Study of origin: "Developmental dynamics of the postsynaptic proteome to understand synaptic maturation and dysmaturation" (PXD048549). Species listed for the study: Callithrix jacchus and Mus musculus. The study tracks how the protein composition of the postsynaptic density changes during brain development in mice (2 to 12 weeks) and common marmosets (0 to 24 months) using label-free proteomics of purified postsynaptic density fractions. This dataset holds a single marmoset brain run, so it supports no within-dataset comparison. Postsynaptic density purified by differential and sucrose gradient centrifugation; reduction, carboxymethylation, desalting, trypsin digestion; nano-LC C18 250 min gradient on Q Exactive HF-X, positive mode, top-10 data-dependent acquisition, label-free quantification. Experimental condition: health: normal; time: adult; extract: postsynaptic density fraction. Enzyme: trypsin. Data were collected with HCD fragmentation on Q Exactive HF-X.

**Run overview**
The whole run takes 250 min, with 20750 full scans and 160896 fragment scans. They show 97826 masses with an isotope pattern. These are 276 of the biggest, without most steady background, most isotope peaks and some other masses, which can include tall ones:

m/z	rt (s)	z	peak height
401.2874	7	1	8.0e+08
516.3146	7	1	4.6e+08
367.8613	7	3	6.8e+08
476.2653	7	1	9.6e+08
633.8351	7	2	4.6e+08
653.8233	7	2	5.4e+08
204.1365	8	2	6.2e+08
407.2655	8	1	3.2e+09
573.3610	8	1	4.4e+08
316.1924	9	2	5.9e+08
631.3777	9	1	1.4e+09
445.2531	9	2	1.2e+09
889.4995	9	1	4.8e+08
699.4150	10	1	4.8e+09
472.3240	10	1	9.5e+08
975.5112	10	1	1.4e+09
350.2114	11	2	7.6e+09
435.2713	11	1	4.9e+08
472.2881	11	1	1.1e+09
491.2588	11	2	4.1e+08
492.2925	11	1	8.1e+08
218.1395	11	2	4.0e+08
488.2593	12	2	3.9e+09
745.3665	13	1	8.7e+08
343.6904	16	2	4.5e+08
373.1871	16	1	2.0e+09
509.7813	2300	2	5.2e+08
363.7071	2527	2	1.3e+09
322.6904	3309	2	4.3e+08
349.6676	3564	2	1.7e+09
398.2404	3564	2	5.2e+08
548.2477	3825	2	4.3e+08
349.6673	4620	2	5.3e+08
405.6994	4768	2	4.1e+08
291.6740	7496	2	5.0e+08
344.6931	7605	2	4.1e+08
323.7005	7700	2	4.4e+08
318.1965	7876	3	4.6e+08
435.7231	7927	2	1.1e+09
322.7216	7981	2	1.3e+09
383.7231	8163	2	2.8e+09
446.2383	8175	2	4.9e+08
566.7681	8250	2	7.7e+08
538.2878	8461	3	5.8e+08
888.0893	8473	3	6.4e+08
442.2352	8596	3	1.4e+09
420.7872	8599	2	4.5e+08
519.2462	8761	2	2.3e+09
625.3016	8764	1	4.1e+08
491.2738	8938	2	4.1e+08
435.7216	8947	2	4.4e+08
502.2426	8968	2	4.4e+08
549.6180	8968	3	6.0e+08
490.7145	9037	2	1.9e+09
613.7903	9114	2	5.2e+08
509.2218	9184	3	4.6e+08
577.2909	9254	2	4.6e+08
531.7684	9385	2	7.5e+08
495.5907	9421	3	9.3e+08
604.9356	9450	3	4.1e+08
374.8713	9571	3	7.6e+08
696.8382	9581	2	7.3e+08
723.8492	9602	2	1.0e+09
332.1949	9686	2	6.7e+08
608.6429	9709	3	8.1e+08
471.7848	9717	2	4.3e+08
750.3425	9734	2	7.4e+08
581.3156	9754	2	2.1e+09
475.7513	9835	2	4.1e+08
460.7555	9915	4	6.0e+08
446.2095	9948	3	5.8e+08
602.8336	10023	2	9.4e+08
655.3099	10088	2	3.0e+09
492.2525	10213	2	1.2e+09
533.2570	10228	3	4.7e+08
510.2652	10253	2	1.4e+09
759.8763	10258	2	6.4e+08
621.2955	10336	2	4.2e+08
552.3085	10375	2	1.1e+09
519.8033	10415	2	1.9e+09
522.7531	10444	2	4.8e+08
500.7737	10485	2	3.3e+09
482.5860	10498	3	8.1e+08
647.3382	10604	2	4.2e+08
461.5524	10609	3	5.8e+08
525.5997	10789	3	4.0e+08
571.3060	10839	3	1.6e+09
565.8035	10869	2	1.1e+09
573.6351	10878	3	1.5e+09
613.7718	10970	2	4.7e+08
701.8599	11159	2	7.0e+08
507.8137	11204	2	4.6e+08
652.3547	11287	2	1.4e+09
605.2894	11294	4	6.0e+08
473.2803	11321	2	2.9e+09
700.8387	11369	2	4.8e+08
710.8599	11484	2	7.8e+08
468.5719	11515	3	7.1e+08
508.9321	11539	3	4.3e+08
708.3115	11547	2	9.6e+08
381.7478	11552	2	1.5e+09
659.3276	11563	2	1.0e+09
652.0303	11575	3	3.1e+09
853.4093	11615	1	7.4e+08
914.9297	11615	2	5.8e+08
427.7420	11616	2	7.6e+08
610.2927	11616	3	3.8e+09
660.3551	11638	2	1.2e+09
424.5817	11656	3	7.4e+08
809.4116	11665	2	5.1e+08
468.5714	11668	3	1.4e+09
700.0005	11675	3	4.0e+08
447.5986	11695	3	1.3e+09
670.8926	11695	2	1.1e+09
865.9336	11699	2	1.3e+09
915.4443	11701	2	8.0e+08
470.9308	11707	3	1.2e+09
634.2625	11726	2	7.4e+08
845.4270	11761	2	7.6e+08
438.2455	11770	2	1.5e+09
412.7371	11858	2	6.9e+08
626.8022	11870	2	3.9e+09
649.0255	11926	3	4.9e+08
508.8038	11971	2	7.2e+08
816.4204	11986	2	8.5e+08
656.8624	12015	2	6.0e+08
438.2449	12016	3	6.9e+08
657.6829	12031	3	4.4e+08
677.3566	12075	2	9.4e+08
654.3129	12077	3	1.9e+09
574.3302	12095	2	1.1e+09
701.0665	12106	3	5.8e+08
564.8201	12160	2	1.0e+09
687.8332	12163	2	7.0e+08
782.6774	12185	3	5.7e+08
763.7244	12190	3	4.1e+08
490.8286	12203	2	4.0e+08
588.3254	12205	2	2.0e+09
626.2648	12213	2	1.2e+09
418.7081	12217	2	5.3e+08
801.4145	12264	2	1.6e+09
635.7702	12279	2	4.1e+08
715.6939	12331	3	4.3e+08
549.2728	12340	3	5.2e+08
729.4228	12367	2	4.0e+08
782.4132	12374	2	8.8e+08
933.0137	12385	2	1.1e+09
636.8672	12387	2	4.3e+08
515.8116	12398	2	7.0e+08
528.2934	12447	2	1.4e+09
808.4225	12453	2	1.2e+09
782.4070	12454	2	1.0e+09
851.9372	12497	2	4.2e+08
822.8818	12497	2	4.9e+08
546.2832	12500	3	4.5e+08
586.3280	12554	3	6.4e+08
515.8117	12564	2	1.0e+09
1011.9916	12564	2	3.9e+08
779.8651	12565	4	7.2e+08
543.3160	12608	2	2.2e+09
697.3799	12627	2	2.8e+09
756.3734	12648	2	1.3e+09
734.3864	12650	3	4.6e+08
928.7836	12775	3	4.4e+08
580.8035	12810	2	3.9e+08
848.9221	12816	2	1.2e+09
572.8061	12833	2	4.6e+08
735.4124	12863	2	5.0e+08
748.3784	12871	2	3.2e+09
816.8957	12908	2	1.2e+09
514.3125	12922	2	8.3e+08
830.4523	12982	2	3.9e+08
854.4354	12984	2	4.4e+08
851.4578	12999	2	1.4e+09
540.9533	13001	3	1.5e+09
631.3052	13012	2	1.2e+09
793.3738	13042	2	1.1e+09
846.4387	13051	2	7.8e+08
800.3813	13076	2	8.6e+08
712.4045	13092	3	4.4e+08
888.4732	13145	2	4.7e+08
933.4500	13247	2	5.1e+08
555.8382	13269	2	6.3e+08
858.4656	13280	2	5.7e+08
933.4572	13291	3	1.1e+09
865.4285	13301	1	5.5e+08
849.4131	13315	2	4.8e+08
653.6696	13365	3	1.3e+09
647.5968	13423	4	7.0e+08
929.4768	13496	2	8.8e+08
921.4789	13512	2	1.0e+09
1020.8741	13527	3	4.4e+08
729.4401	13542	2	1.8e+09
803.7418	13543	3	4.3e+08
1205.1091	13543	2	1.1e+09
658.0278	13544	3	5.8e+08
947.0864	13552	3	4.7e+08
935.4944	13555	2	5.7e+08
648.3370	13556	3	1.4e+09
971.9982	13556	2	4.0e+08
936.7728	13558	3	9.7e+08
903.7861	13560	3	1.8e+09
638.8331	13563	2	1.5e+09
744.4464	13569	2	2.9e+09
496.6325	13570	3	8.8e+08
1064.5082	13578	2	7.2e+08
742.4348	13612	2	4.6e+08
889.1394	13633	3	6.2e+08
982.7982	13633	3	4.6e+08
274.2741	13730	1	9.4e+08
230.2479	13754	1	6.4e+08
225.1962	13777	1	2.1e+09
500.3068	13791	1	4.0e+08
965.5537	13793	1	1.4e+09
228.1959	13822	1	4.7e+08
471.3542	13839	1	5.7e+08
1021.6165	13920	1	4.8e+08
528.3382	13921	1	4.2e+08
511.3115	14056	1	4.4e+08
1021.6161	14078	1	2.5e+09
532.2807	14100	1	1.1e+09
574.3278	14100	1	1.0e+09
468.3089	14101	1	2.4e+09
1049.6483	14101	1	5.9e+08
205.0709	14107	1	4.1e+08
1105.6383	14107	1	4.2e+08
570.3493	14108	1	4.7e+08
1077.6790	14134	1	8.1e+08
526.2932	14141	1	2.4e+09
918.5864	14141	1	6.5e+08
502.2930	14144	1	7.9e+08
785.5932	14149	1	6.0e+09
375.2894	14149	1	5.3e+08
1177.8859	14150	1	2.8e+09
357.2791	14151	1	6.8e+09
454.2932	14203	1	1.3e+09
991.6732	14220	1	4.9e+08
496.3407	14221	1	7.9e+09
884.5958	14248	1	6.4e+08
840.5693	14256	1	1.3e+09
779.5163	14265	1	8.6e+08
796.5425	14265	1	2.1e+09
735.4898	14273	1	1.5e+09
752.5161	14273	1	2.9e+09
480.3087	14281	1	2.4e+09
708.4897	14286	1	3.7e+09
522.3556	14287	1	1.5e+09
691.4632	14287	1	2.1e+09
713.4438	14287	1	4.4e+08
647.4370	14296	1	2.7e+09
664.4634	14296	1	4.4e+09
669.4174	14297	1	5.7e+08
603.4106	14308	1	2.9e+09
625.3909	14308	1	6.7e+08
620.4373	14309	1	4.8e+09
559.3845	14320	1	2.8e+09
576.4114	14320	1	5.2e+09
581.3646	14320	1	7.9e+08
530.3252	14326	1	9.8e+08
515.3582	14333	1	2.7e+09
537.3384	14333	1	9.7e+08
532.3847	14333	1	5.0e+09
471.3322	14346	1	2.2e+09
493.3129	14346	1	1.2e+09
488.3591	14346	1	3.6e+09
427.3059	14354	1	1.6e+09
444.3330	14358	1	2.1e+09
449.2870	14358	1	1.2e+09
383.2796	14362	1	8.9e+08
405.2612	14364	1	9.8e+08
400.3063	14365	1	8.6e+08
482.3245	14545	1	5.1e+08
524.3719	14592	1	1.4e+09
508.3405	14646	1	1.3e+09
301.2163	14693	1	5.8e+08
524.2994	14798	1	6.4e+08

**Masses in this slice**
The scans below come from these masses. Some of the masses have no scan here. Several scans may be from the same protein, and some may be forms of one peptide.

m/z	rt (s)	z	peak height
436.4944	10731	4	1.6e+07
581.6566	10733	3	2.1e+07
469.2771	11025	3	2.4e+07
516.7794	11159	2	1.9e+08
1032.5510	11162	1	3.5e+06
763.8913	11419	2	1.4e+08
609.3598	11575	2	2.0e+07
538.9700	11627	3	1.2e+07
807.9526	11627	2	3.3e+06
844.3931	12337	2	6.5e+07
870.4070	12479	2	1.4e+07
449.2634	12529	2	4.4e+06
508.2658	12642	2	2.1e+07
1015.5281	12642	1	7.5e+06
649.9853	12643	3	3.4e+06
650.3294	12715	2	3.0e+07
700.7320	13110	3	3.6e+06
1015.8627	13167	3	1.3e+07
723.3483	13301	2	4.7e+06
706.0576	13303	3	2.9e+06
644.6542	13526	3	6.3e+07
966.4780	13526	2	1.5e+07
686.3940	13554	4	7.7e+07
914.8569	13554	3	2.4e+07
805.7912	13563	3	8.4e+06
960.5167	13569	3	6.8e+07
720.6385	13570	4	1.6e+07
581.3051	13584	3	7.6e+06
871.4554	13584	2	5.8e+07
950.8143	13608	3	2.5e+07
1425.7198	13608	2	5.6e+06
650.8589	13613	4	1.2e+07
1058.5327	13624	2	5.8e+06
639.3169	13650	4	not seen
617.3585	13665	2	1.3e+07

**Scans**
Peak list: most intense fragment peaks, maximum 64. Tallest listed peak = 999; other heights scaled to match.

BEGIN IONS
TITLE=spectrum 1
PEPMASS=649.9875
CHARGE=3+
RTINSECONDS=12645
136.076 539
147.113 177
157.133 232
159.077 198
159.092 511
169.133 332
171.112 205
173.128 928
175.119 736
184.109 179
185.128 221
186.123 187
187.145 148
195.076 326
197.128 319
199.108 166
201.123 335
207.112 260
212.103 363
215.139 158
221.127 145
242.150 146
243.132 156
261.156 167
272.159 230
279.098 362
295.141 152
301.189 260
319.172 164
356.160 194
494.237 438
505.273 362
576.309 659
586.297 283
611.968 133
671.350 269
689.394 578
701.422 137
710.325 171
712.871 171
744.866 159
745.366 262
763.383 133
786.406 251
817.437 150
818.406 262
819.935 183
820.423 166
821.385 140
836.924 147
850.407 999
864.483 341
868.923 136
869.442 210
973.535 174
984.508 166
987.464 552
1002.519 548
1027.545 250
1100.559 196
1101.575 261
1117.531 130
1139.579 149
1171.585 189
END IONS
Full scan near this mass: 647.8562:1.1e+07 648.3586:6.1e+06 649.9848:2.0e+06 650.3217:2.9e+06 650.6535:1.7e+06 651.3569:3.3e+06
ID: NPTFM(ox)GLALHC(cm)IASVGSR (99%)
Source protein: AP-2 complex subunit alpha (AP2A1, U3CAN6)
Peak identities: 175.119 = y1, 184.109 = a2, 195.076 = b2-NH3, 212.103 = b2, 242.150 = GLA internal, 272.159 = IAS internal, 295.141 = b3-H2O, 319.172 = y3, 494.237 = y9²⁺, 505.273 = y5, 576.309 = y6, 586.297 = y11²⁺, 611.968 = y17³⁺, 671.350 = y13²⁺, 689.394 = y7, 712.871 = y14-CH4SO²⁺, 744.866 = y14²⁺, 745.366 = y14²⁺ M+1, 786.406 = y15-CH4SO²⁺, 818.406 = y15²⁺, 836.924 = y16-CH4SO²⁺, 850.407 = y8, 868.923 = y16²⁺, 987.464 = y9, 1100.559 = y10, 1171.585 = y11

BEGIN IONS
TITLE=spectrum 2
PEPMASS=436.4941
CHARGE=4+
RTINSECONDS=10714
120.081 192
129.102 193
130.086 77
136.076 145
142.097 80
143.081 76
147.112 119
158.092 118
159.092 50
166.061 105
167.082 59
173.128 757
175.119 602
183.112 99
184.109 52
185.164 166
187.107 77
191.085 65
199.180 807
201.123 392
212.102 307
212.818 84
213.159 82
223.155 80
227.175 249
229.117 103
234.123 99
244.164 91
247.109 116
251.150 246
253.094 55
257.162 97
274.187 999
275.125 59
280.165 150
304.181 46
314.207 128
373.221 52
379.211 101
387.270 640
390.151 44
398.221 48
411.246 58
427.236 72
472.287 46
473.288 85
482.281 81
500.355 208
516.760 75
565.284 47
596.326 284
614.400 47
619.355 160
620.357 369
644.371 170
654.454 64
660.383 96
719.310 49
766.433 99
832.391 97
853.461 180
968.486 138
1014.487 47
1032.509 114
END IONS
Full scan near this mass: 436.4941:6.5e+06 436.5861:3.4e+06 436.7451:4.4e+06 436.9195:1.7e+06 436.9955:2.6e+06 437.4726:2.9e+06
ID: SLIIHHDSEPNLLVR (99%)
Source protein: AP-2 complex subunit alpha (AP2A1, U3CAN6)
Peak identities: 158.092 = y1-NH3, 173.128 = a2, 175.119 = y1, 183.112 = b2-H2O, 184.109 = PN-CO internal, 185.164 = LV-CO internal, 199.180 = LI-CO internal, 201.123 = b2, 212.102 = PN internal, 213.159 = LV internal, 223.155 = IH-CO internal, 227.175 = LI internal, 251.150 = IH internal, 253.094 = HD internal, 257.162 = y2-NH3, 274.187 = y2, 275.125 = HH internal, 314.207 = b3, 387.270 = y3, 390.151 = HHD internal, 500.355 = y4, 516.760 = b9²⁺, 565.284 = b10²⁺, 614.400 = y5, 1032.509 = b9

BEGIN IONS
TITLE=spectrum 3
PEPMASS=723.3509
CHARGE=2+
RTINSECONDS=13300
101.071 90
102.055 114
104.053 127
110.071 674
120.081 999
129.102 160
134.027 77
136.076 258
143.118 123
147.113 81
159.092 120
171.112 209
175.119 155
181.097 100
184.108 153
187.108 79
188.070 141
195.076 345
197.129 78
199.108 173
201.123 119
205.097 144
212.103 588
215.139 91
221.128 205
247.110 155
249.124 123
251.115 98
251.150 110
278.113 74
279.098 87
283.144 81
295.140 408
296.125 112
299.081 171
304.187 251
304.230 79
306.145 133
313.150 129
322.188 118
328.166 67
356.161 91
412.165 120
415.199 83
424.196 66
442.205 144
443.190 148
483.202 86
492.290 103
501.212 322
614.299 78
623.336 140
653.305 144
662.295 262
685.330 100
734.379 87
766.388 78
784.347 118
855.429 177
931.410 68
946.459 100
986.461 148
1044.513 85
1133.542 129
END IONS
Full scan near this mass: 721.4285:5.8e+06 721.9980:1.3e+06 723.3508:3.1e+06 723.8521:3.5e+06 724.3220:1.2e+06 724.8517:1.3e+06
ID: NPTFMGLALHC(cm)IA (99%)
Source protein: AP-2 complex subunit alpha (AP2A1, U3CAN6)
Peak identities: 104.053 = M immonium, 110.071 = H immonium, 120.081 = F immonium, 143.118 = GL-CO internal, 171.112 = GL internal, 181.097 = PT-H2O internal, 184.108 = a2, 195.076 = b2-NH3, 199.108 = PT internal, 212.103 = b2, 221.128 = TF-CO internal, 249.124 = TF internal, 251.150 = LH internal, 295.140 = b3-H2O, 296.125 = b3-NH3, 299.081 = HC(cm) internal, 313.150 = b3, 322.188 = ALH internal, 412.165 = LHC(cm) internal, 442.205 = b4-H2O, 443.190 = b4-NH3, 483.202 = y4-H2O, 501.212 = y4, 614.299 = y5, 685.330 = y6, 855.429 = y8, 986.461 = y9, 1133.542 = y10

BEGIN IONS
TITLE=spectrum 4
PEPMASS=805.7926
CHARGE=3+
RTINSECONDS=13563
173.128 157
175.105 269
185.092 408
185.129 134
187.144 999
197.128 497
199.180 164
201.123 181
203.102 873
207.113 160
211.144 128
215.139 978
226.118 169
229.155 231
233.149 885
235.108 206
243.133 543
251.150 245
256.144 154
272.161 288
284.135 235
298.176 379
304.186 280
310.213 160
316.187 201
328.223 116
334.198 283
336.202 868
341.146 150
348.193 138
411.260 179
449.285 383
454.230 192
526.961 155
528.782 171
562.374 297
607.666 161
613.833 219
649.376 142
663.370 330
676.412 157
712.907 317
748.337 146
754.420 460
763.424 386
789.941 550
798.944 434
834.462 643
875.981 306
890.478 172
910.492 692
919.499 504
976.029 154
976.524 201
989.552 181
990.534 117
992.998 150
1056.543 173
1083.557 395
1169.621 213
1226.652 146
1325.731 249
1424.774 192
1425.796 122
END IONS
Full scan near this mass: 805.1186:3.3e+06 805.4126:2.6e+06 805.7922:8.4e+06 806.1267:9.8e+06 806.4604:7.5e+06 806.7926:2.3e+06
ID: VVHLLNDQHLGVVTAATSLITTL (99%)
Source protein: AP-2 complex subunit alpha (AP2A1, U3CAN6)
Peak identities: 173.128 = VT-CO internal, 175.105 = TT-CO internal, 185.092 = TT-H2O internal, 201.123 = VT internal, 203.102 = TT internal, 215.139 = y2-H2O, 233.149 = y2, 251.150 = HL internal, 272.161 = VTA internal, 310.213 = LIT-H2O internal, 316.187 = y3-H2O, 328.223 = LIT internal, 334.198 = y3, 336.202 = b3, 449.285 = b4, 528.782 = b9²⁺, 562.374 = b5, 613.833 = b11²⁺, 663.370 = b12²⁺, 676.412 = b6, 712.907 = b13²⁺, 754.420 = b14-H2O²⁺, 763.424 = b14²⁺, 789.941 = b15-H2O²⁺, 798.944 = b15²⁺, 834.462 = b16²⁺, 875.981 = b17-H2O²⁺, 919.499 = b8, 976.029 = b19-H2O²⁺, 976.524 = b19-NH3²⁺, 1056.543 = b9, 1169.621 = b10, 1226.652 = b11, 1325.731 = b12, 1424.774 = b13

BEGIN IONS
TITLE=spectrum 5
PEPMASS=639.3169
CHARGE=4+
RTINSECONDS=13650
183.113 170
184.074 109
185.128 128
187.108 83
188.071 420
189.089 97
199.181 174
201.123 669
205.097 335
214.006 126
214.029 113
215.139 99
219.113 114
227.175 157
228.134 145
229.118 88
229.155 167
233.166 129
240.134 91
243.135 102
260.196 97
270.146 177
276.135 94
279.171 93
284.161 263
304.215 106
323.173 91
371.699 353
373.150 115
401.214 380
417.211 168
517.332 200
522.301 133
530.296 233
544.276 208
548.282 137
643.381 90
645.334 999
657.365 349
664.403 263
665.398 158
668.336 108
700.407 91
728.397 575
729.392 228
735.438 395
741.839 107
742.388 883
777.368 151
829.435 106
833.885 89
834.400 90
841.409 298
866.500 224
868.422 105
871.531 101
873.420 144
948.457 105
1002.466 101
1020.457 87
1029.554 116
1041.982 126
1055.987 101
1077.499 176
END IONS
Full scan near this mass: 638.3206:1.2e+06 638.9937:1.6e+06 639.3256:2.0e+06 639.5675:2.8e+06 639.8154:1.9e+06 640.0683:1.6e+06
ID: LSTVASTDILATVLEEMPPFPER with a calcium ion in place of two protons (+37.947 Da) (unlocalised) (90%)
Source protein: a variant or close relative of AP-2 complex subunit alpha (AP2A1, U3CAN6)
Peak identities: 183.113 = b2-H2O, 201.123 = b2, 284.161 = b3-H2O, 323.173 = y5²⁺, 371.699 = y6²⁺, 401.214 = y3, 548.282 = y4, 645.334 = y5, 741.839 = y12²⁺, 742.388 = y6, 777.368 = y13²⁺, 833.885 = y14²⁺, 873.420 = y7, 1002.466 = y8, 1041.982 = y18²⁺, 1077.499 = y19²⁺

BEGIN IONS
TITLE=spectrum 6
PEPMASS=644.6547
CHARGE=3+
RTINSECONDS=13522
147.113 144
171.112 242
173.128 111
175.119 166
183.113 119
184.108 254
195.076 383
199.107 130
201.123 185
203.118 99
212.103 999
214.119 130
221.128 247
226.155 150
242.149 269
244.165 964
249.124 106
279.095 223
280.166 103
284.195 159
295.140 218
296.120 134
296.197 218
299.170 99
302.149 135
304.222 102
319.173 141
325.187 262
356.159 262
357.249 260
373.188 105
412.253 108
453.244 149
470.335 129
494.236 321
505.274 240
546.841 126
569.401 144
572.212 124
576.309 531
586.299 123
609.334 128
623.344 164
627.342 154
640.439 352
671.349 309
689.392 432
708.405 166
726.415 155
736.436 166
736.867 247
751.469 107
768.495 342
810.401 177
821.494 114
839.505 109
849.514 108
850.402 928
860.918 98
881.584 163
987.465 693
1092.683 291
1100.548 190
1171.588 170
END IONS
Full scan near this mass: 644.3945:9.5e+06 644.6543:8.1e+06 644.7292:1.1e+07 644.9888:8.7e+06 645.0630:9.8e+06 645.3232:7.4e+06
Against scan 1, this peptide measures about 16.00 Da lighter. Shared peaks include scan 1's y7, y8, y9, y9²⁺, y10, y11, y11²⁺ and y13²⁺. Shifted by that mass, divided by the ion's charge: scan 1's y14²⁺ to 736.867, y15²⁺ to 810.401.
ID: NPTFMGLALHC(cm)IASVGSR (99%)
Source protein: AP-2 complex subunit alpha (AP2A1, U3CAN6)
Peak identities: 171.112 = GL internal, 175.119 = y1, 184.108 = a2, 195.076 = b2-NH3, 199.107 = PT internal, 212.103 = b2, 221.128 = TF-CO internal, 242.149 = GLA internal, 249.124 = TF internal, 295.140 = b3-H2O, 296.120 = b3-NH3, 302.149 = y3-NH3, 319.173 = y3, 373.188 = MGLA internal, 494.236 = y9²⁺, 505.274 = y5, 576.309 = y6, 586.299 = y11²⁺, 671.349 = y13²⁺, 689.392 = y7, 736.867 = y14²⁺, 810.401 = y15²⁺, 850.402 = y8, 987.465 = y9, 1100.548 = y10, 1171.588 = y11

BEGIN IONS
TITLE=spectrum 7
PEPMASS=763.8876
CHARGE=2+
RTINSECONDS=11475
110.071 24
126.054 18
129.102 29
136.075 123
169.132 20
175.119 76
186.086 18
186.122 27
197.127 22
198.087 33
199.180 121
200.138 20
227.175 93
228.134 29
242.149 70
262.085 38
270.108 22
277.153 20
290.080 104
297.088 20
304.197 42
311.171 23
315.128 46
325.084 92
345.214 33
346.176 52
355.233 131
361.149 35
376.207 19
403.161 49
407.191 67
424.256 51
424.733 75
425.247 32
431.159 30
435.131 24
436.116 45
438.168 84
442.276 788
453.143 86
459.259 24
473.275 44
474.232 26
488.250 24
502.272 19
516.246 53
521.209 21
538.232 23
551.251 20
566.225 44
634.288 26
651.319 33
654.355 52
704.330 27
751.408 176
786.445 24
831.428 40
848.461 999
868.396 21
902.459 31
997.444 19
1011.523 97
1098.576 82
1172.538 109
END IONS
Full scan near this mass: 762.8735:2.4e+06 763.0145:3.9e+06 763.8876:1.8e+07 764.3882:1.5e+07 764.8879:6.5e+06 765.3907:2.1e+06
ID: LLQC(cm)YPPPDPAVR (99%)
Source protein: AP-2 complex subunit alpha (AP2A1, U3CAN6)
Peak identities: 136.075 = Y immonium, 175.119 = y1, 199.180 = a2, 227.175 = b2, 242.149 = LQ internal, 262.085 = QC(cm)-CO internal, 290.080 = QC(cm) internal, 297.088 = C(cm)Y-CO internal, 325.084 = C(cm)Y internal, 355.233 = b3, 376.207 = y7²⁺, 403.161 = LQC(cm) internal, 407.191 = PPPD internal, 424.733 = y8²⁺, 425.247 = y4-NH3, 442.276 = y4, 453.143 = QC(cm)Y internal, 488.250 = a4, 516.246 = b4, 566.225 = LQC(cm)Y internal, 654.355 = y6, 751.408 = y7, 831.428 = y8-NH3, 848.461 = y8, 1011.523 = y9, 1172.538 = y10

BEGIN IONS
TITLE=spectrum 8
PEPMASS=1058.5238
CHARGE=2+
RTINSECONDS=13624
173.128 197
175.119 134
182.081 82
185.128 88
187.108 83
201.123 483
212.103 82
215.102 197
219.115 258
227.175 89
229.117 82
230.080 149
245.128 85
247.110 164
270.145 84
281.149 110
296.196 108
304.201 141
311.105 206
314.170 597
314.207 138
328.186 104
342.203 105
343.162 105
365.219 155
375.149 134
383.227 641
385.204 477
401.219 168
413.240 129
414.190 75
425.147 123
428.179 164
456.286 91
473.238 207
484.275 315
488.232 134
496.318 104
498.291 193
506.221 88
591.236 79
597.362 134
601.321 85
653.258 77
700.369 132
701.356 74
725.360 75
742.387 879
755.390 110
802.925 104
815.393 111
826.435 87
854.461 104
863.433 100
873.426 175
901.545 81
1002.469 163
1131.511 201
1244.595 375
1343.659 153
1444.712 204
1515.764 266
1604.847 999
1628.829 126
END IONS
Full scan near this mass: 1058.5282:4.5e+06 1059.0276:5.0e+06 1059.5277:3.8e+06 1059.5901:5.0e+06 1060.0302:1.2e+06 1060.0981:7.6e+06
Against scan 5, the neutral mass is about 438.21 Da lighter. Shared peaks include that scan's y6, y7 and y8.
ID: ASTDILATVLEEMPPFPER (90%)
Source protein: a variant or close relative of AP-2 complex subunit alpha (AP2A1, U3CAN6)
Peak identities: 175.119 = y1, 296.196 = TVL-H2O internal, 314.207 = TVL internal, 342.203 = DIL internal, 375.149 = b4, 413.240 = DILA internal, 488.232 = b5, 601.321 = b6, 725.360 = y6-NH3, 742.387 = y6, 755.390 = b8-H2O, 854.461 = b9-H2O, 873.426 = y7, 1002.469 = y8, 1131.511 = y9, 1244.595 = y10, 1343.659 = y11, 1444.712 = y12, 1628.829 = y14

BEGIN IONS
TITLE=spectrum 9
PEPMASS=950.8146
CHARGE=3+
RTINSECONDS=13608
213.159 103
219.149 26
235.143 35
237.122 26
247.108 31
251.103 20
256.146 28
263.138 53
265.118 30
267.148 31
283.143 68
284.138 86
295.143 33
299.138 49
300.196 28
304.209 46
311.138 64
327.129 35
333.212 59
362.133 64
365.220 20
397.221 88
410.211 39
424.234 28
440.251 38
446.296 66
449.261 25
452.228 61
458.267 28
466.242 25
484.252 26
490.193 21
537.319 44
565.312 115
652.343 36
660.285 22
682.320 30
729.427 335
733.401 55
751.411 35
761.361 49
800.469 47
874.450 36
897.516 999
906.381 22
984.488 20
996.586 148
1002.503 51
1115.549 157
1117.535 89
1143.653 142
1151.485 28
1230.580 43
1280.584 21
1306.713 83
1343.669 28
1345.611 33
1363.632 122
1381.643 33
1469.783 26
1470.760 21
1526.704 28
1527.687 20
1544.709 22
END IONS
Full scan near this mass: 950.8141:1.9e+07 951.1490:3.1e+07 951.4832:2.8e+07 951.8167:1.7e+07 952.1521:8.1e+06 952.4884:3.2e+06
ID: IVSSASTDLQDYTYYFVPAPWLSVK (99%)
Source protein: a variant or close relative of AP-2 complex subunit alpha (AP2A1, U3CAN6)
Peak identities: 213.159 = b2, 237.122 = YT-CO internal, 247.108 = YT-H2O internal, 256.146 = PW-CO internal, 265.118 = YT internal, 283.143 = YF-CO internal, 284.138 = PW internal, 311.138 = YF internal, 333.212 = y3, 365.220 = y6²⁺, 397.221 = PWL internal, 440.251 = b5-H2O, 446.296 = y4, 449.261 = y8²⁺, 452.228 = PAPW internal, 484.252 = PWLS internal, 565.312 = PAPWL internal, 652.343 = PAPWLS internal, 729.427 = y6, 761.361 = b8, 800.469 = y7, 874.450 = b9, 897.516 = y8, 984.488 = b10-H2O, 996.586 = y9, 1002.503 = b10, 1117.535 = b11, 1143.653 = y10, 1280.584 = b12, 1306.713 = y11, 1363.632 = b13-H2O, 1381.643 = b13, 1469.783 = y12, 1526.704 = b14-H2O, 1527.687 = b14-NH3, 1544.709 = b14

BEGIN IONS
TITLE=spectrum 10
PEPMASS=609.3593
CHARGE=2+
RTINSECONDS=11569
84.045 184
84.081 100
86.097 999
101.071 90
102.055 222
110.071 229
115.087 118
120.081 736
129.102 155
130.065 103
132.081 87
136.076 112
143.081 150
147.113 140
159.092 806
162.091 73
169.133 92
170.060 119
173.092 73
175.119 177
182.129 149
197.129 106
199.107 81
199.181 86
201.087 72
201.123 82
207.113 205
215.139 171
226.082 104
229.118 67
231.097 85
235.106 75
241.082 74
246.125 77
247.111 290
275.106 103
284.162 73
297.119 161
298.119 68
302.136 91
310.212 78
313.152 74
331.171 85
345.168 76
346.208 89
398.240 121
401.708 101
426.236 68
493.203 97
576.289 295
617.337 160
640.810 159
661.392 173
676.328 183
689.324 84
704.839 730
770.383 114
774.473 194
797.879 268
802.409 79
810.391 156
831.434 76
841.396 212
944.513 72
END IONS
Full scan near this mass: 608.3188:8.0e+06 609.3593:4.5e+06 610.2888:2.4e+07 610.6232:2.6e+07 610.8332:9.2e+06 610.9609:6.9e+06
ID: AATSLITTLAQK (80%)
Source protein: AP-2 complex subunit alpha (AP2A1, U3CAN6), if the peptide is right
Peak identities: 84.045 = Q-NH3 immonium, 84.081 = K-NH3 immonium, 86.097 = L/I immonium, 101.071 = Q immonium, 115.087 = a2, 129.102 = y1-H2O, 143.081 = b2, 147.113 = y1, 313.152 = b4-H2O, 346.208 = y3, 426.236 = b5-H2O, 661.392 = y6, 774.473 = y7

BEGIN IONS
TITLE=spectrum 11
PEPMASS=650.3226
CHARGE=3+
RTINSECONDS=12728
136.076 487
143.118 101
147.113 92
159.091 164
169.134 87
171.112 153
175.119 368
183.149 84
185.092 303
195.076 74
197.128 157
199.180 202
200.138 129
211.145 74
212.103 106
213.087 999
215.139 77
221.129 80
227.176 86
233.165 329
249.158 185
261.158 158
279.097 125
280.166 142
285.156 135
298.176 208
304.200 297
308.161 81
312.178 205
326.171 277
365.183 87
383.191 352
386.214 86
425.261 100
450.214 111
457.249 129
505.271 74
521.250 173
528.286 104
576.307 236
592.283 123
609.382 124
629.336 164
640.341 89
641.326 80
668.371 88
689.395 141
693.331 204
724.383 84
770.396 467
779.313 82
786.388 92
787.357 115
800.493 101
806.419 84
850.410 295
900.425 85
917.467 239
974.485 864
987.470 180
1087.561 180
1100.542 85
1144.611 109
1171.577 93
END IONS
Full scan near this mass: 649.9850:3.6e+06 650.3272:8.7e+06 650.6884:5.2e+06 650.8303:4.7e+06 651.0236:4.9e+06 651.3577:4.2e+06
ID: NPTFM(ox)GLALHC(cm)IASVGSR at M+1 (99%)
Source protein: AP-2 complex subunit alpha (AP2A1, U3CAN6)
Peak identities: 175.119 = y1, 195.076 = b2-NH3, 212.103 = b2, 285.156 = a3, 505.271 = y5, 576.307 = y6, 689.395 = y7, 850.410 = y8, 917.467 = y17²⁺, 987.470 = y9, 1100.542 = y10, 1171.577 = y11

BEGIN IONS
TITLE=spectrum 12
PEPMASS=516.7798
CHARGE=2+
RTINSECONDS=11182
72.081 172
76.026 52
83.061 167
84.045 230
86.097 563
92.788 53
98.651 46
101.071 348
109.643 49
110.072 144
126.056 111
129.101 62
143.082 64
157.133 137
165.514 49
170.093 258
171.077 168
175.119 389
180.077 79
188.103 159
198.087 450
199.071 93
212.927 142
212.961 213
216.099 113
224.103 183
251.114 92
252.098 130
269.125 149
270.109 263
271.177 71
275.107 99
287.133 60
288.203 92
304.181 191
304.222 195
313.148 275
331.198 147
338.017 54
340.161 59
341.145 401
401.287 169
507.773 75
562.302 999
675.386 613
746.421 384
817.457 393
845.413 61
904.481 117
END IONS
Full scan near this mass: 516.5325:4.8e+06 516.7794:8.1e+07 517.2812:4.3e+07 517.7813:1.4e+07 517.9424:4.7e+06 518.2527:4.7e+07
ID: QSAALC(cm)LLR (99%)
Source protein: AP-2 complex subunit alpha (AP2A1, U3CAN6) (or a close relative)
Peak identities: 84.045 = Q-NH3 immonium, 86.097 = L/I immonium, 101.071 = a1, 143.082 = AA internal, 175.119 = y1, 188.103 = a2, 198.087 = b2-H2O, 199.071 = b2-NH3, 216.099 = b2, 269.125 = b3-H2O, 270.109 = b3-NH3, 271.177 = y2-NH3, 275.107 = LC(cm) internal, 287.133 = b3, 288.203 = y2, 340.161 = b4-H2O, 341.145 = b4-NH3, 401.287 = y3, 507.773 = p-H2O²⁺, 562.302 = y4, 675.386 = y5, 746.421 = y6, 817.457 = y7, 904.481 = y8

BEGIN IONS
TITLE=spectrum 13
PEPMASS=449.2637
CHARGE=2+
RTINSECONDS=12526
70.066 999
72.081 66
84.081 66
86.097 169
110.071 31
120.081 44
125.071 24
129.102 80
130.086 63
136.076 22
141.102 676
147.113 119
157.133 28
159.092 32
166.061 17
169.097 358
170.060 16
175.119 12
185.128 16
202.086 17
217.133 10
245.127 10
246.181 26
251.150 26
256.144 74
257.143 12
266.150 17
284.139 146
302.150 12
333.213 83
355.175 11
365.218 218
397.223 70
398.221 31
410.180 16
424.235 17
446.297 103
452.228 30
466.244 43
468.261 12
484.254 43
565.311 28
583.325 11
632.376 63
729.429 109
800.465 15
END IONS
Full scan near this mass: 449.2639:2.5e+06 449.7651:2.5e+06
Compared with scan 9, this peptide measures about 1952.91 Da lighter. The peaks in common include that scan's y3, y4, y6, y6²⁺ and y7.
ID: PAPWLSVK (99%)
Source protein: AP-2 complex subunit alpha (AP2A1, U3CAN6) (or a close relative)
Peak identities: 70.066 = P immonium, 72.081 = V immonium, 84.081 = K-NH3 immonium, 86.097 = L/I immonium, 129.102 = y1-H2O, 130.086 = y1-NH3, 141.102 = a2, 147.113 = y1, 159.092 = W immonium, 169.097 = b2, 246.181 = y2, 256.144 = PW-CO internal, 266.150 = b3, 284.139 = PW internal, 333.213 = y3, 355.175 = APW internal, 365.218 = y6²⁺, 397.223 = PWL internal, 424.235 = a4, 446.297 = y4, 452.228 = b4, 468.261 = APWL internal, 484.254 = PWLS internal, 565.311 = b5, 583.325 = PWLSV internal, 632.376 = y5, 729.429 = y6, 800.465 = y7

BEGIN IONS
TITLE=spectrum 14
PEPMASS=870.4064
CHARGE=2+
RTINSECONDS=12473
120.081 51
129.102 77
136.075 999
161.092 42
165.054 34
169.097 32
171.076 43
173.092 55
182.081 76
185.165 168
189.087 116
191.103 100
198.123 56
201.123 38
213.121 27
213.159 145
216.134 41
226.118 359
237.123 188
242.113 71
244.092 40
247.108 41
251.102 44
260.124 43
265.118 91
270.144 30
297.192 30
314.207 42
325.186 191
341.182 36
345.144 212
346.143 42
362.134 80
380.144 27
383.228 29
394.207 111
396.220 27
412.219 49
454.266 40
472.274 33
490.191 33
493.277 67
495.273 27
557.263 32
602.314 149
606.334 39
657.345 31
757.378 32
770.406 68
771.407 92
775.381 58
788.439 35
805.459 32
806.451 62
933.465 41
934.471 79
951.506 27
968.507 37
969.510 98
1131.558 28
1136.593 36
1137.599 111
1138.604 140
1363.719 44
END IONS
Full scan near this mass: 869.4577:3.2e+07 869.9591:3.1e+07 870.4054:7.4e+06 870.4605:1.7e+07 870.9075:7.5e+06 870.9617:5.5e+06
ID: IVTSASTDLQDYTYY (99%)
Source protein: AP-2 complex subunit alpha (AP2A1, U3CAN6)
Peak identities: 136.075 = Y immonium, 182.081 = y1, 185.165 = a2, 213.159 = b2, 242.113 = TSA-H2O internal, 260.124 = TSA internal, 314.207 = b3, 345.144 = y2, 362.134 = DYT-H2O internal, 380.144 = DYT internal, 383.228 = b4-H2O, 454.266 = b5-H2O, 472.274 = b5, 757.378 = b8-H2O, 775.381 = b8, 1131.558 = b11

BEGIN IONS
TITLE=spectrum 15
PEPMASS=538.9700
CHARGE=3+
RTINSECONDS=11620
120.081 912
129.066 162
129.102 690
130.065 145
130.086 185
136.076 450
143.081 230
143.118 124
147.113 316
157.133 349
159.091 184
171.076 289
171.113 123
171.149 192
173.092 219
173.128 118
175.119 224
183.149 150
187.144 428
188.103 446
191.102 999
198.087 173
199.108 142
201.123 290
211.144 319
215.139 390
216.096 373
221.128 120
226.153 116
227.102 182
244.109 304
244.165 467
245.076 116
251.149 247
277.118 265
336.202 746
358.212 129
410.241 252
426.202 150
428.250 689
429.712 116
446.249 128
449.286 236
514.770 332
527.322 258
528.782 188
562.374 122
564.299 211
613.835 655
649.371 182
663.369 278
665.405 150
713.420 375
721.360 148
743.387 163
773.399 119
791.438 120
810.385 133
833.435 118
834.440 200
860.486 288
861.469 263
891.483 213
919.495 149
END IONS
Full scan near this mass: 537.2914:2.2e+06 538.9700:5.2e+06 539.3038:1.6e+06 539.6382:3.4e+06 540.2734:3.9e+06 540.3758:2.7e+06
Relative to scan 4, the neutral mass is about 800.47 Da lighter. The peaks in common include scan 4's b3, b4, b5, b8, b9²⁺, b11²⁺ and b12²⁺.
ID: VVHLLNDQHLGVVTA (99%)
Source protein: AP-2 complex subunit alpha (AP2A1, U3CAN6)
Peak identities: 171.149 = a2, 173.092 = y2-H2O, 191.102 = y2, 336.202 = b3, 428.250 = y5-H2O, 449.286 = b4, 528.782 = b9²⁺, 562.374 = b5, 613.835 = b11²⁺, 663.369 = b12²⁺, 791.438 = b7, 919.495 = b8

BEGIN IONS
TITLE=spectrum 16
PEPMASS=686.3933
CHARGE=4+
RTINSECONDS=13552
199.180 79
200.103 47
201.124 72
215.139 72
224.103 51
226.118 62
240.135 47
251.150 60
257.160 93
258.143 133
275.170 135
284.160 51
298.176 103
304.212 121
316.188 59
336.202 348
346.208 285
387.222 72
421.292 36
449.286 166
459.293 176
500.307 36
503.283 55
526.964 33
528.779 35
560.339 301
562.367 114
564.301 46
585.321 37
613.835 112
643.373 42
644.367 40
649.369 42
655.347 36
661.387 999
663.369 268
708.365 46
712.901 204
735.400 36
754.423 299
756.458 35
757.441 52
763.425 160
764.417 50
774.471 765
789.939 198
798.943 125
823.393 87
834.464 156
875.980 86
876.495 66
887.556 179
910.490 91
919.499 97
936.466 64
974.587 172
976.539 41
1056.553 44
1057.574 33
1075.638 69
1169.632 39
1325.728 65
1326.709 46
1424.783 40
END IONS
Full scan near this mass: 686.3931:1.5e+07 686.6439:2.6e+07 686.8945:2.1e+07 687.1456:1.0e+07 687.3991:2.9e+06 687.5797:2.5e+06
Compared with scan 4, this peptide measures about 327.19 Da heavier. Recurring here: scan 4's b10, b11²⁺, b12, b12²⁺, b13²⁺, b14²⁺, b15²⁺ and b16²⁺. Shifted by that mass: that scan's y2 to 560.339 (y5 here), y3 to 661.387 (y6 here).
ID: VVHLLNDQHLGVVTAATSLITTLAQK (99%)
Source protein: AP-2 complex subunit alpha (AP2A1, U3CAN6)
Peak identities: 200.103 = AQ internal, 201.124 = VT internal, 215.139 = IT internal, 251.150 = HL internal, 257.160 = y2-H2O, 258.143 = y2-NH3, 275.170 = y2, 298.176 = ITT-H2O internal, 316.188 = ITT internal, 336.202 = b3, 346.208 = y3, 387.222 = b7-H2O²⁺, 421.292 = a4, 449.286 = b4, 459.293 = y4, 528.779 = b9²⁺, 560.339 = y5, 562.367 = b5, 585.321 = b10²⁺, 613.835 = b11²⁺, 643.373 = y6-H2O, 644.367 = y6-NH3, 661.387 = y6, 663.369 = b12²⁺, 712.901 = b13²⁺, 754.423 = b14-H2O²⁺, 756.458 = y7-H2O, 757.441 = y7-NH3, 763.425 = b14²⁺, 774.471 = y7, 789.939 = b15-H2O²⁺, 798.943 = b15²⁺, 834.464 = b16²⁺, 875.980 = b17-H2O²⁺, 887.556 = y8, 919.499 = b8, 974.587 = y9, 976.539 = b19-NH3²⁺, 1056.553 = b9, 1075.638 = y10, 1169.632 = b10, 1325.728 = b12

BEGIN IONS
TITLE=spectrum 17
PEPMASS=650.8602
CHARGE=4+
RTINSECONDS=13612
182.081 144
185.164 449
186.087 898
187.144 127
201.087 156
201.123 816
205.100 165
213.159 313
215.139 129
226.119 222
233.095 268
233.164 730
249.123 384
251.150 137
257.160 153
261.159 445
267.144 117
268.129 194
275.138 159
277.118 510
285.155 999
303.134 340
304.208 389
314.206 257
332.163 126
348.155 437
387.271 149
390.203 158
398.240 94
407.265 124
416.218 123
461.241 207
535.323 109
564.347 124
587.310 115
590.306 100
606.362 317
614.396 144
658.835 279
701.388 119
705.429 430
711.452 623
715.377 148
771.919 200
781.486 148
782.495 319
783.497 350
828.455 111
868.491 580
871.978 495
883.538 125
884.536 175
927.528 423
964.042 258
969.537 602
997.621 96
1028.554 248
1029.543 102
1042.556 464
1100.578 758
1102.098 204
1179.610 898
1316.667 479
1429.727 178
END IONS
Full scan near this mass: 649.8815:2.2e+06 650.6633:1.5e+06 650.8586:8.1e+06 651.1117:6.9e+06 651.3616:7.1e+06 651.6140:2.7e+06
ID: NAVLFEAISLIIHHDSEPNLLVR (99%)
Source protein: AP-2 complex subunit alpha (AP2A1, U3CAN6)
Peak identities: 186.087 = b2, 257.160 = a3, 267.144 = b3-H2O, 268.129 = b3-NH3, 285.155 = b3, 314.206 = ISL internal, 348.155 = FEA internal, 387.271 = y3, 390.203 = LFE internal, 398.240 = b4, 461.241 = LFEA internal, 590.306 = y10²⁺, 614.396 = y5, 658.835 = y11²⁺, 711.452 = y6, 715.377 = y12²⁺, 771.919 = y13²⁺, 828.455 = y14²⁺, 871.978 = y15²⁺, 927.528 = y8, 964.042 = y17²⁺, 1028.554 = y18²⁺, 1042.556 = y9, 1102.098 = y19²⁺, 1179.610 = y10, 1316.667 = y11, 1429.727 = y12

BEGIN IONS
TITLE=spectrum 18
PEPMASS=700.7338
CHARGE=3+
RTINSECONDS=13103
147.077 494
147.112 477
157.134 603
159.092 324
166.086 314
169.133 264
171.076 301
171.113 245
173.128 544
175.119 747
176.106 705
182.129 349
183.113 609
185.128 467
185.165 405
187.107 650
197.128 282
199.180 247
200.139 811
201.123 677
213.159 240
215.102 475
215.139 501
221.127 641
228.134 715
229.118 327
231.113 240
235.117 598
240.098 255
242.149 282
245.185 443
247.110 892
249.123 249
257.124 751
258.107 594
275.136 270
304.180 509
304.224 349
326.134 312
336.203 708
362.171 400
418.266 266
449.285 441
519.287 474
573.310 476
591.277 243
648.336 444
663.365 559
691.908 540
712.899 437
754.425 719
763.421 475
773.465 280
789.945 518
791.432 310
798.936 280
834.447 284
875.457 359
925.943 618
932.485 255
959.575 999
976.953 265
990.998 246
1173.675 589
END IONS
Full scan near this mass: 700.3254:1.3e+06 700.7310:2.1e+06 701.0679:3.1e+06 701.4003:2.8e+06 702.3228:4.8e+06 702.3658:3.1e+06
Against scan 4, the neutral mass is about 315.18 Da lighter. Recurring here: that scan's b3, b4, b12²⁺, b13²⁺, b14²⁺, b15²⁺ and b16²⁺.
ID: VVHLLNDQHLGVVTAATSLI (90%)
Source protein: AP-2 complex subunit alpha (AP2A1, U3CAN6)
Peak identities: 245.185 = y2, 336.203 = b3, 449.285 = b4, 663.365 = b12²⁺, 712.899 = b13²⁺, 754.425 = b14-H2O²⁺, 763.421 = b14²⁺, 789.945 = b15-H2O²⁺, 791.432 = b7, 798.936 = b15²⁺, 834.447 = b16²⁺

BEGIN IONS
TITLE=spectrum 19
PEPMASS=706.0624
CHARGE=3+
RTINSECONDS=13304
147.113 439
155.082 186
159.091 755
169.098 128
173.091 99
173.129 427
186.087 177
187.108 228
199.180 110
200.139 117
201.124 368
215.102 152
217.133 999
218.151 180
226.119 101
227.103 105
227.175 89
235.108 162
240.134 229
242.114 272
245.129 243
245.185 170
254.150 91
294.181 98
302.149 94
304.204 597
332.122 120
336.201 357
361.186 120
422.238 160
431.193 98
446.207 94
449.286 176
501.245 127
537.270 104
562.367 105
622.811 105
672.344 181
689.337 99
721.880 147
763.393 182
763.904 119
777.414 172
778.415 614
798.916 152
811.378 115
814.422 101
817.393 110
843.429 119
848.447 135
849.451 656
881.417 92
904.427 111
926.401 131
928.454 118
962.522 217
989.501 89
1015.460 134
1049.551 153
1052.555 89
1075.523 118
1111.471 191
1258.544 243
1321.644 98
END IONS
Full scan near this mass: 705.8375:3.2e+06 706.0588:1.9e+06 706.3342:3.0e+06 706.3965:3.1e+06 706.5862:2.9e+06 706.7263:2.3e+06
ID: VVHLLNDQHMGVVTAAVSLI (90%)
Source protein: a variant or close relative of AP-2 complex subunit alpha (AP2A1, U3CAN6)
Peak identities: 227.175 = y2-H2O, 245.185 = y2, 336.201 = b3, 449.286 = b4, 562.367 = b5, 622.811 = b11²⁺, 672.344 = b12²⁺, 721.880 = b13²⁺, 763.393 = b14-H2O²⁺, 798.916 = b15-H2O²⁺

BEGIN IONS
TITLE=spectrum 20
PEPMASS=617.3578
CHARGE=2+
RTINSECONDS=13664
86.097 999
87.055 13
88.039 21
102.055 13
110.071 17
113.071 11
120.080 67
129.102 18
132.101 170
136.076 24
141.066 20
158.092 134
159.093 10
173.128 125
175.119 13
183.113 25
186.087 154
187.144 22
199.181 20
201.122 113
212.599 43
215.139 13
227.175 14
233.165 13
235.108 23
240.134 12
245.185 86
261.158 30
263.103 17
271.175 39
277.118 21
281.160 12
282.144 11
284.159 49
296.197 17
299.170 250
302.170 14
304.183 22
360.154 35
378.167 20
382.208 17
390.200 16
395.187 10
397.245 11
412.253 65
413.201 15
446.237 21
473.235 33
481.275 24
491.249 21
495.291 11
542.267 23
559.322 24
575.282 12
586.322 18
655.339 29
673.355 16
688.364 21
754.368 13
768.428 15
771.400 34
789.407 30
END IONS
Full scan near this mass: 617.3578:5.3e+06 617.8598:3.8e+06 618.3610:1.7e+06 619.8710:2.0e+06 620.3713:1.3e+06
ID: NAILFETISLI (99%)
Source protein: a variant or close relative of AP-2 complex subunit alpha (AP2A1, U3CAN6)
Peak identities: 86.097 = L/I immonium, 87.055 = a1, 102.055 = E immonium, 120.080 = F immonium, 132.101 = y1, 158.092 = a2, 173.128 = IS-CO internal, 183.113 = IS-H2O internal, 186.087 = b2, 187.144 = TI-CO internal, 201.122 = IS internal, 215.139 = TI internal, 227.175 = y2-H2O, 233.165 = LF-CO internal, 245.185 = y2, 261.158 = LF internal, 271.175 = a3, 277.118 = FE internal, 281.160 = b3-H2O, 282.144 = b3-NH3, 284.159 = TIS-H2O internal, 299.170 = b3, 302.170 = TIS internal, 360.154 = FET-H2O internal, 378.167 = FET internal, 390.200 = LFE internal, 412.253 = b4, 491.249 = LFET internal, 559.322 = b5, 688.364 = b6, 771.400 = b7-H2O, 789.407 = b7

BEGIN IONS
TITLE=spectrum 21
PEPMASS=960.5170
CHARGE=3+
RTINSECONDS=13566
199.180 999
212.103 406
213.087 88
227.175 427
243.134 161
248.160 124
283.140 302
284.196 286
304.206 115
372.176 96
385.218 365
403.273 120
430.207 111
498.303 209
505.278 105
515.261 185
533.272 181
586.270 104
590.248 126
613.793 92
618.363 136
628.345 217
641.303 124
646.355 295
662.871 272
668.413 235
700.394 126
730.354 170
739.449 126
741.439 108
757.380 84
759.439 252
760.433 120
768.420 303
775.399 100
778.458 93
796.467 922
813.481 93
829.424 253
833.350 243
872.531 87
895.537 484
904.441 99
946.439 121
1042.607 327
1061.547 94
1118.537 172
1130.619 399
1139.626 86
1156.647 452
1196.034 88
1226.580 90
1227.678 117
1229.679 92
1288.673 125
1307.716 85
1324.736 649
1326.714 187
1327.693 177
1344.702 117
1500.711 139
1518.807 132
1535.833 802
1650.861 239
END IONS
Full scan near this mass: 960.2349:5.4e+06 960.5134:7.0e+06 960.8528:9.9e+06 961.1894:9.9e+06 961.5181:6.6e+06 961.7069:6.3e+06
ID: IIGFGSALLEEVDPNPANFVGAGIIHTK (99%)
Source protein: a variant or close relative of AP-2 complex subunit alpha (AP2A1, U3CAN6)
Peak identities: 199.180 = a2, 212.103 = PN internal, 213.087 = DP internal, 227.175 = b2, 243.134 = LE internal, 248.160 = y2, 283.140 = NPA internal, 284.196 = b3, 372.176 = LEE internal, 385.218 = y3, 430.207 = PANF internal, 498.303 = y4, 618.363 = a7, 628.345 = b7-H2O, 641.303 = PNPANF internal, 646.355 = b7, 662.871 = y13²⁺, 668.413 = y6, 739.449 = y7, 759.439 = b8, 768.420 = y15²⁺, 778.458 = y8-H2O, 796.467 = y8, 872.531 = b9, 895.537 = y9, 1042.607 = y10, 1130.619 = b11, 1139.626 = y11-NH3, 1156.647 = y11, 1227.678 = y12, 1229.679 = b12, 1307.716 = y13-NH3, 1324.736 = y13, 1344.702 = b13, 1518.807 = y15-NH3, 1535.833 = y15, 1650.861 = y16
Probable co-eluting peptide: IM(ox)RPTDVPDQGLLC(cm)DLLWSDPDKDVLGWGENDR, 4+, precursor 961.46. Ions: 590.248 = y5, 730.354 = b6, 829.424 = b7, 833.350 = y7, 946.439 = y8, 1226.580 = b11, 1500.711 = y13

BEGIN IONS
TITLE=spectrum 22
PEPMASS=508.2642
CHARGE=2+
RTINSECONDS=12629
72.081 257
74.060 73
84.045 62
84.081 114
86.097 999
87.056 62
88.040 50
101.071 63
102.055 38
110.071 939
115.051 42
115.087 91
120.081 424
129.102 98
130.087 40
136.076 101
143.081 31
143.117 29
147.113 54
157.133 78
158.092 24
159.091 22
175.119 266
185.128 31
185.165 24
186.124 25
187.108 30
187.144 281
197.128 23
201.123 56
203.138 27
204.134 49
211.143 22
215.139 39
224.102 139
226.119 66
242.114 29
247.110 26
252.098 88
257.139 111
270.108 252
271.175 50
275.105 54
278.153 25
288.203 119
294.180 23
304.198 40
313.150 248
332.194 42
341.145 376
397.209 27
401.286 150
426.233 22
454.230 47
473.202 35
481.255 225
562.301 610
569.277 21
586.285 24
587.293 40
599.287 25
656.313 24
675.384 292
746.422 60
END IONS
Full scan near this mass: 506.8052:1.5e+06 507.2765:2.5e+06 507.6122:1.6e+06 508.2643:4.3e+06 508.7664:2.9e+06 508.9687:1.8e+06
Relative to scan 12, this peptide measures about 17.03 Da lighter. Recurring here: scan 12's y1, y2, y3, y4, y5 and y6. Shifted by that mass: that scan's b3 to 270.108.
ID: (pyro)-QSAALC(cm)LLR (99%)
Source protein: AP-2 complex subunit alpha (AP2A1, U3CAN6) (or a close relative)
Peak identities: 84.045 = a1, 86.097 = L/I immonium, 101.071 = Q immonium, 115.087 = AA-CO internal, 143.081 = AA internal, 157.133 = AL-CO internal, 158.092 = y1-NH3, 175.119 = y1, 185.128 = AL internal, 242.114 = a3, 247.110 = LC(cm)-CO internal, 252.098 = b3-H2O, 270.108 = b3, 271.175 = y2-NH3, 275.105 = LC(cm) internal, 288.203 = y2, 313.150 = a4, 341.145 = b4, 401.286 = y3, 426.233 = a5, 454.230 = b5, 562.301 = y4, 675.384 = y5, 746.422 = y6

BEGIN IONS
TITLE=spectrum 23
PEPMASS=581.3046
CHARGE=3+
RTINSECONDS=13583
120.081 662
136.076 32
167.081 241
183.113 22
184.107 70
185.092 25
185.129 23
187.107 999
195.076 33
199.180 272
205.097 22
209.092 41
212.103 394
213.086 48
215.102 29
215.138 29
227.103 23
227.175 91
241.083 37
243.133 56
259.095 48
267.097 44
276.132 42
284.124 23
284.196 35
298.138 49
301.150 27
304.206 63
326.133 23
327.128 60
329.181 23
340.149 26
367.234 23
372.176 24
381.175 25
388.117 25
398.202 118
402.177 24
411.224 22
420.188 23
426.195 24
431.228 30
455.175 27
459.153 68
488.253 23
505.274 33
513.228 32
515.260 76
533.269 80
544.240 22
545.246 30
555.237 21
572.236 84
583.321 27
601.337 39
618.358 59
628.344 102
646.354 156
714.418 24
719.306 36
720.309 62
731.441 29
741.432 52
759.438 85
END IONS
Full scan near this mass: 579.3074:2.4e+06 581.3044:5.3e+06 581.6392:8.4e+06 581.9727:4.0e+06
Against scan 21, this peptide measures about 1137.64 Da lighter. Shared peaks include that scan's b2, b3, b7 and b8. Shifted by that mass: that scan's y15 to 398.202 (y4 here), y16 to 513.228 (y5 here).
ID: IIGFGSALLEEVDPNPA (99%)
Source protein: a variant or close relative of AP-2 complex subunit alpha (AP2A1, U3CAN6)
Peak identities: 120.081 = F immonium, 184.107 = PN-CO internal, 185.092 = DP-CO internal, 185.129 = AL internal, 187.107 = y2, 199.180 = a2, 205.097 = GF internal, 212.103 = PN internal, 213.086 = DP internal, 215.102 = VD internal, 215.138 = LE-CO internal, 227.175 = b2, 243.133 = LE internal, 284.124 = y3-NH3, 284.196 = b3, 301.150 = y3, 327.128 = DPN internal, 329.181 = GSAL internal, 372.176 = LEE internal, 381.175 = y4-NH3, 398.202 = y4, 426.195 = VDPN internal, 513.228 = y5, 618.358 = a7, 628.344 = b7-H2O, 646.354 = b7, 731.441 = a8, 741.432 = b8-H2O, 759.438 = b8

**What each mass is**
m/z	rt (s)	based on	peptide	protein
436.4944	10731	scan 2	SLIIHHDSEPNLLVR	AP2A1
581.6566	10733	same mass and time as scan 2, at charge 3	SLIIHHDSEPNLLVR	AP2A1
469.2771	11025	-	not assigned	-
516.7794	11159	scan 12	QSAALC(cm)LLR	AP2A1 (or a close relative)
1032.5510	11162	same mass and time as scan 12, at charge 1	QSAALC(cm)LLR	AP2A1 (or a close relative)
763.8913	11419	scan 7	LLQC(cm)YPPPDPAVR	AP2A1
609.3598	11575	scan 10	AATSLITTLAQK (uncertain)	AP2A1, if the peptide is right
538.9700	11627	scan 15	VVHLLNDQHLGVVTA	AP2A1
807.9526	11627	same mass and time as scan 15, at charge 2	VVHLLNDQHLGVVTA	AP2A1
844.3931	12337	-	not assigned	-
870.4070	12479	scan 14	IVTSASTDLQDYTYY	AP2A1
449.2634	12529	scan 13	PAPWLSVK	AP2A1 (or a close relative)
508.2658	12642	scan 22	(pyro)-QSAALC(cm)LLR	AP2A1 (or a close relative)
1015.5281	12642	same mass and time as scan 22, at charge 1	(pyro)-QSAALC(cm)LLR	AP2A1 (or a close relative)
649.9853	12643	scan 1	NPTFM(ox)GLALHC(cm)IASVGSR	AP2A1
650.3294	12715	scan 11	NPTFM(ox)GLALHC(cm)IASVGSR at M+1	AP2A1
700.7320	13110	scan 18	VVHLLNDQHLGVVTAATSLI	AP2A1
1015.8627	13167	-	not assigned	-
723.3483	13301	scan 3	NPTFMGLALHC(cm)IA	AP2A1
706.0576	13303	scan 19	VVHLLNDQHMGVVTAAVSLI	a variant or close relative of AP2A1
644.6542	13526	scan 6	NPTFMGLALHC(cm)IASVGSR	AP2A1
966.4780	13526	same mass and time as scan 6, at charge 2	NPTFMGLALHC(cm)IASVGSR	AP2A1
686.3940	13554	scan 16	VVHLLNDQHLGVVTAATSLITTLAQK	AP2A1
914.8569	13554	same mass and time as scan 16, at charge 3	VVHLLNDQHLGVVTAATSLITTLAQK	AP2A1
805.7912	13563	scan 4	VVHLLNDQHLGVVTAATSLITTL	AP2A1
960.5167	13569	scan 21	IIGFGSALLEEVDPNPANFVGAGIIHTK	a variant or close relative of AP2A1
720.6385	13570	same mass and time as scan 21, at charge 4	IIGFGSALLEEVDPNPANFVGAGIIHTK	a variant or close relative of AP2A1
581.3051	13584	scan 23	IIGFGSALLEEVDPNPA	a variant or close relative of AP2A1
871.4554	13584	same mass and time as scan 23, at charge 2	IIGFGSALLEEVDPNPA	a variant or close relative of AP2A1
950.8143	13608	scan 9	IVSSASTDLQDYTYYFVPAPWLSVK	a variant or close relative of AP2A1
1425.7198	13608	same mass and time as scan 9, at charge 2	IVSSASTDLQDYTYYFVPAPWLSVK	a variant or close relative of AP2A1
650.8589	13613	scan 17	NAVLFEAISLIIHHDSEPNLLVR	AP2A1
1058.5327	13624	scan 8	ASTDILATVLEEMPPFPER	a variant or close relative of AP2A1
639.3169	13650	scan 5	LSTVASTDILATVLEEMPPFPER and a calcium ion in place of two protons (+37.947 Da), position not fixed by the fragments	a variant or close relative of AP2A1
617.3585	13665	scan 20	NAILFETISLI	a variant or close relative of AP2A1

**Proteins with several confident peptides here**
- Scans 1, 2, 3, 4, 5, 6, 7, 8, 9, 11, 12, 13, 14, 15, 16, 17, 18, 19, 20, 21, 22 and 23: 19 peptides of AP-2 complex subunit alpha (AP2A1, U3CAN6) or of its close relatives. Scan 10 may belong here too.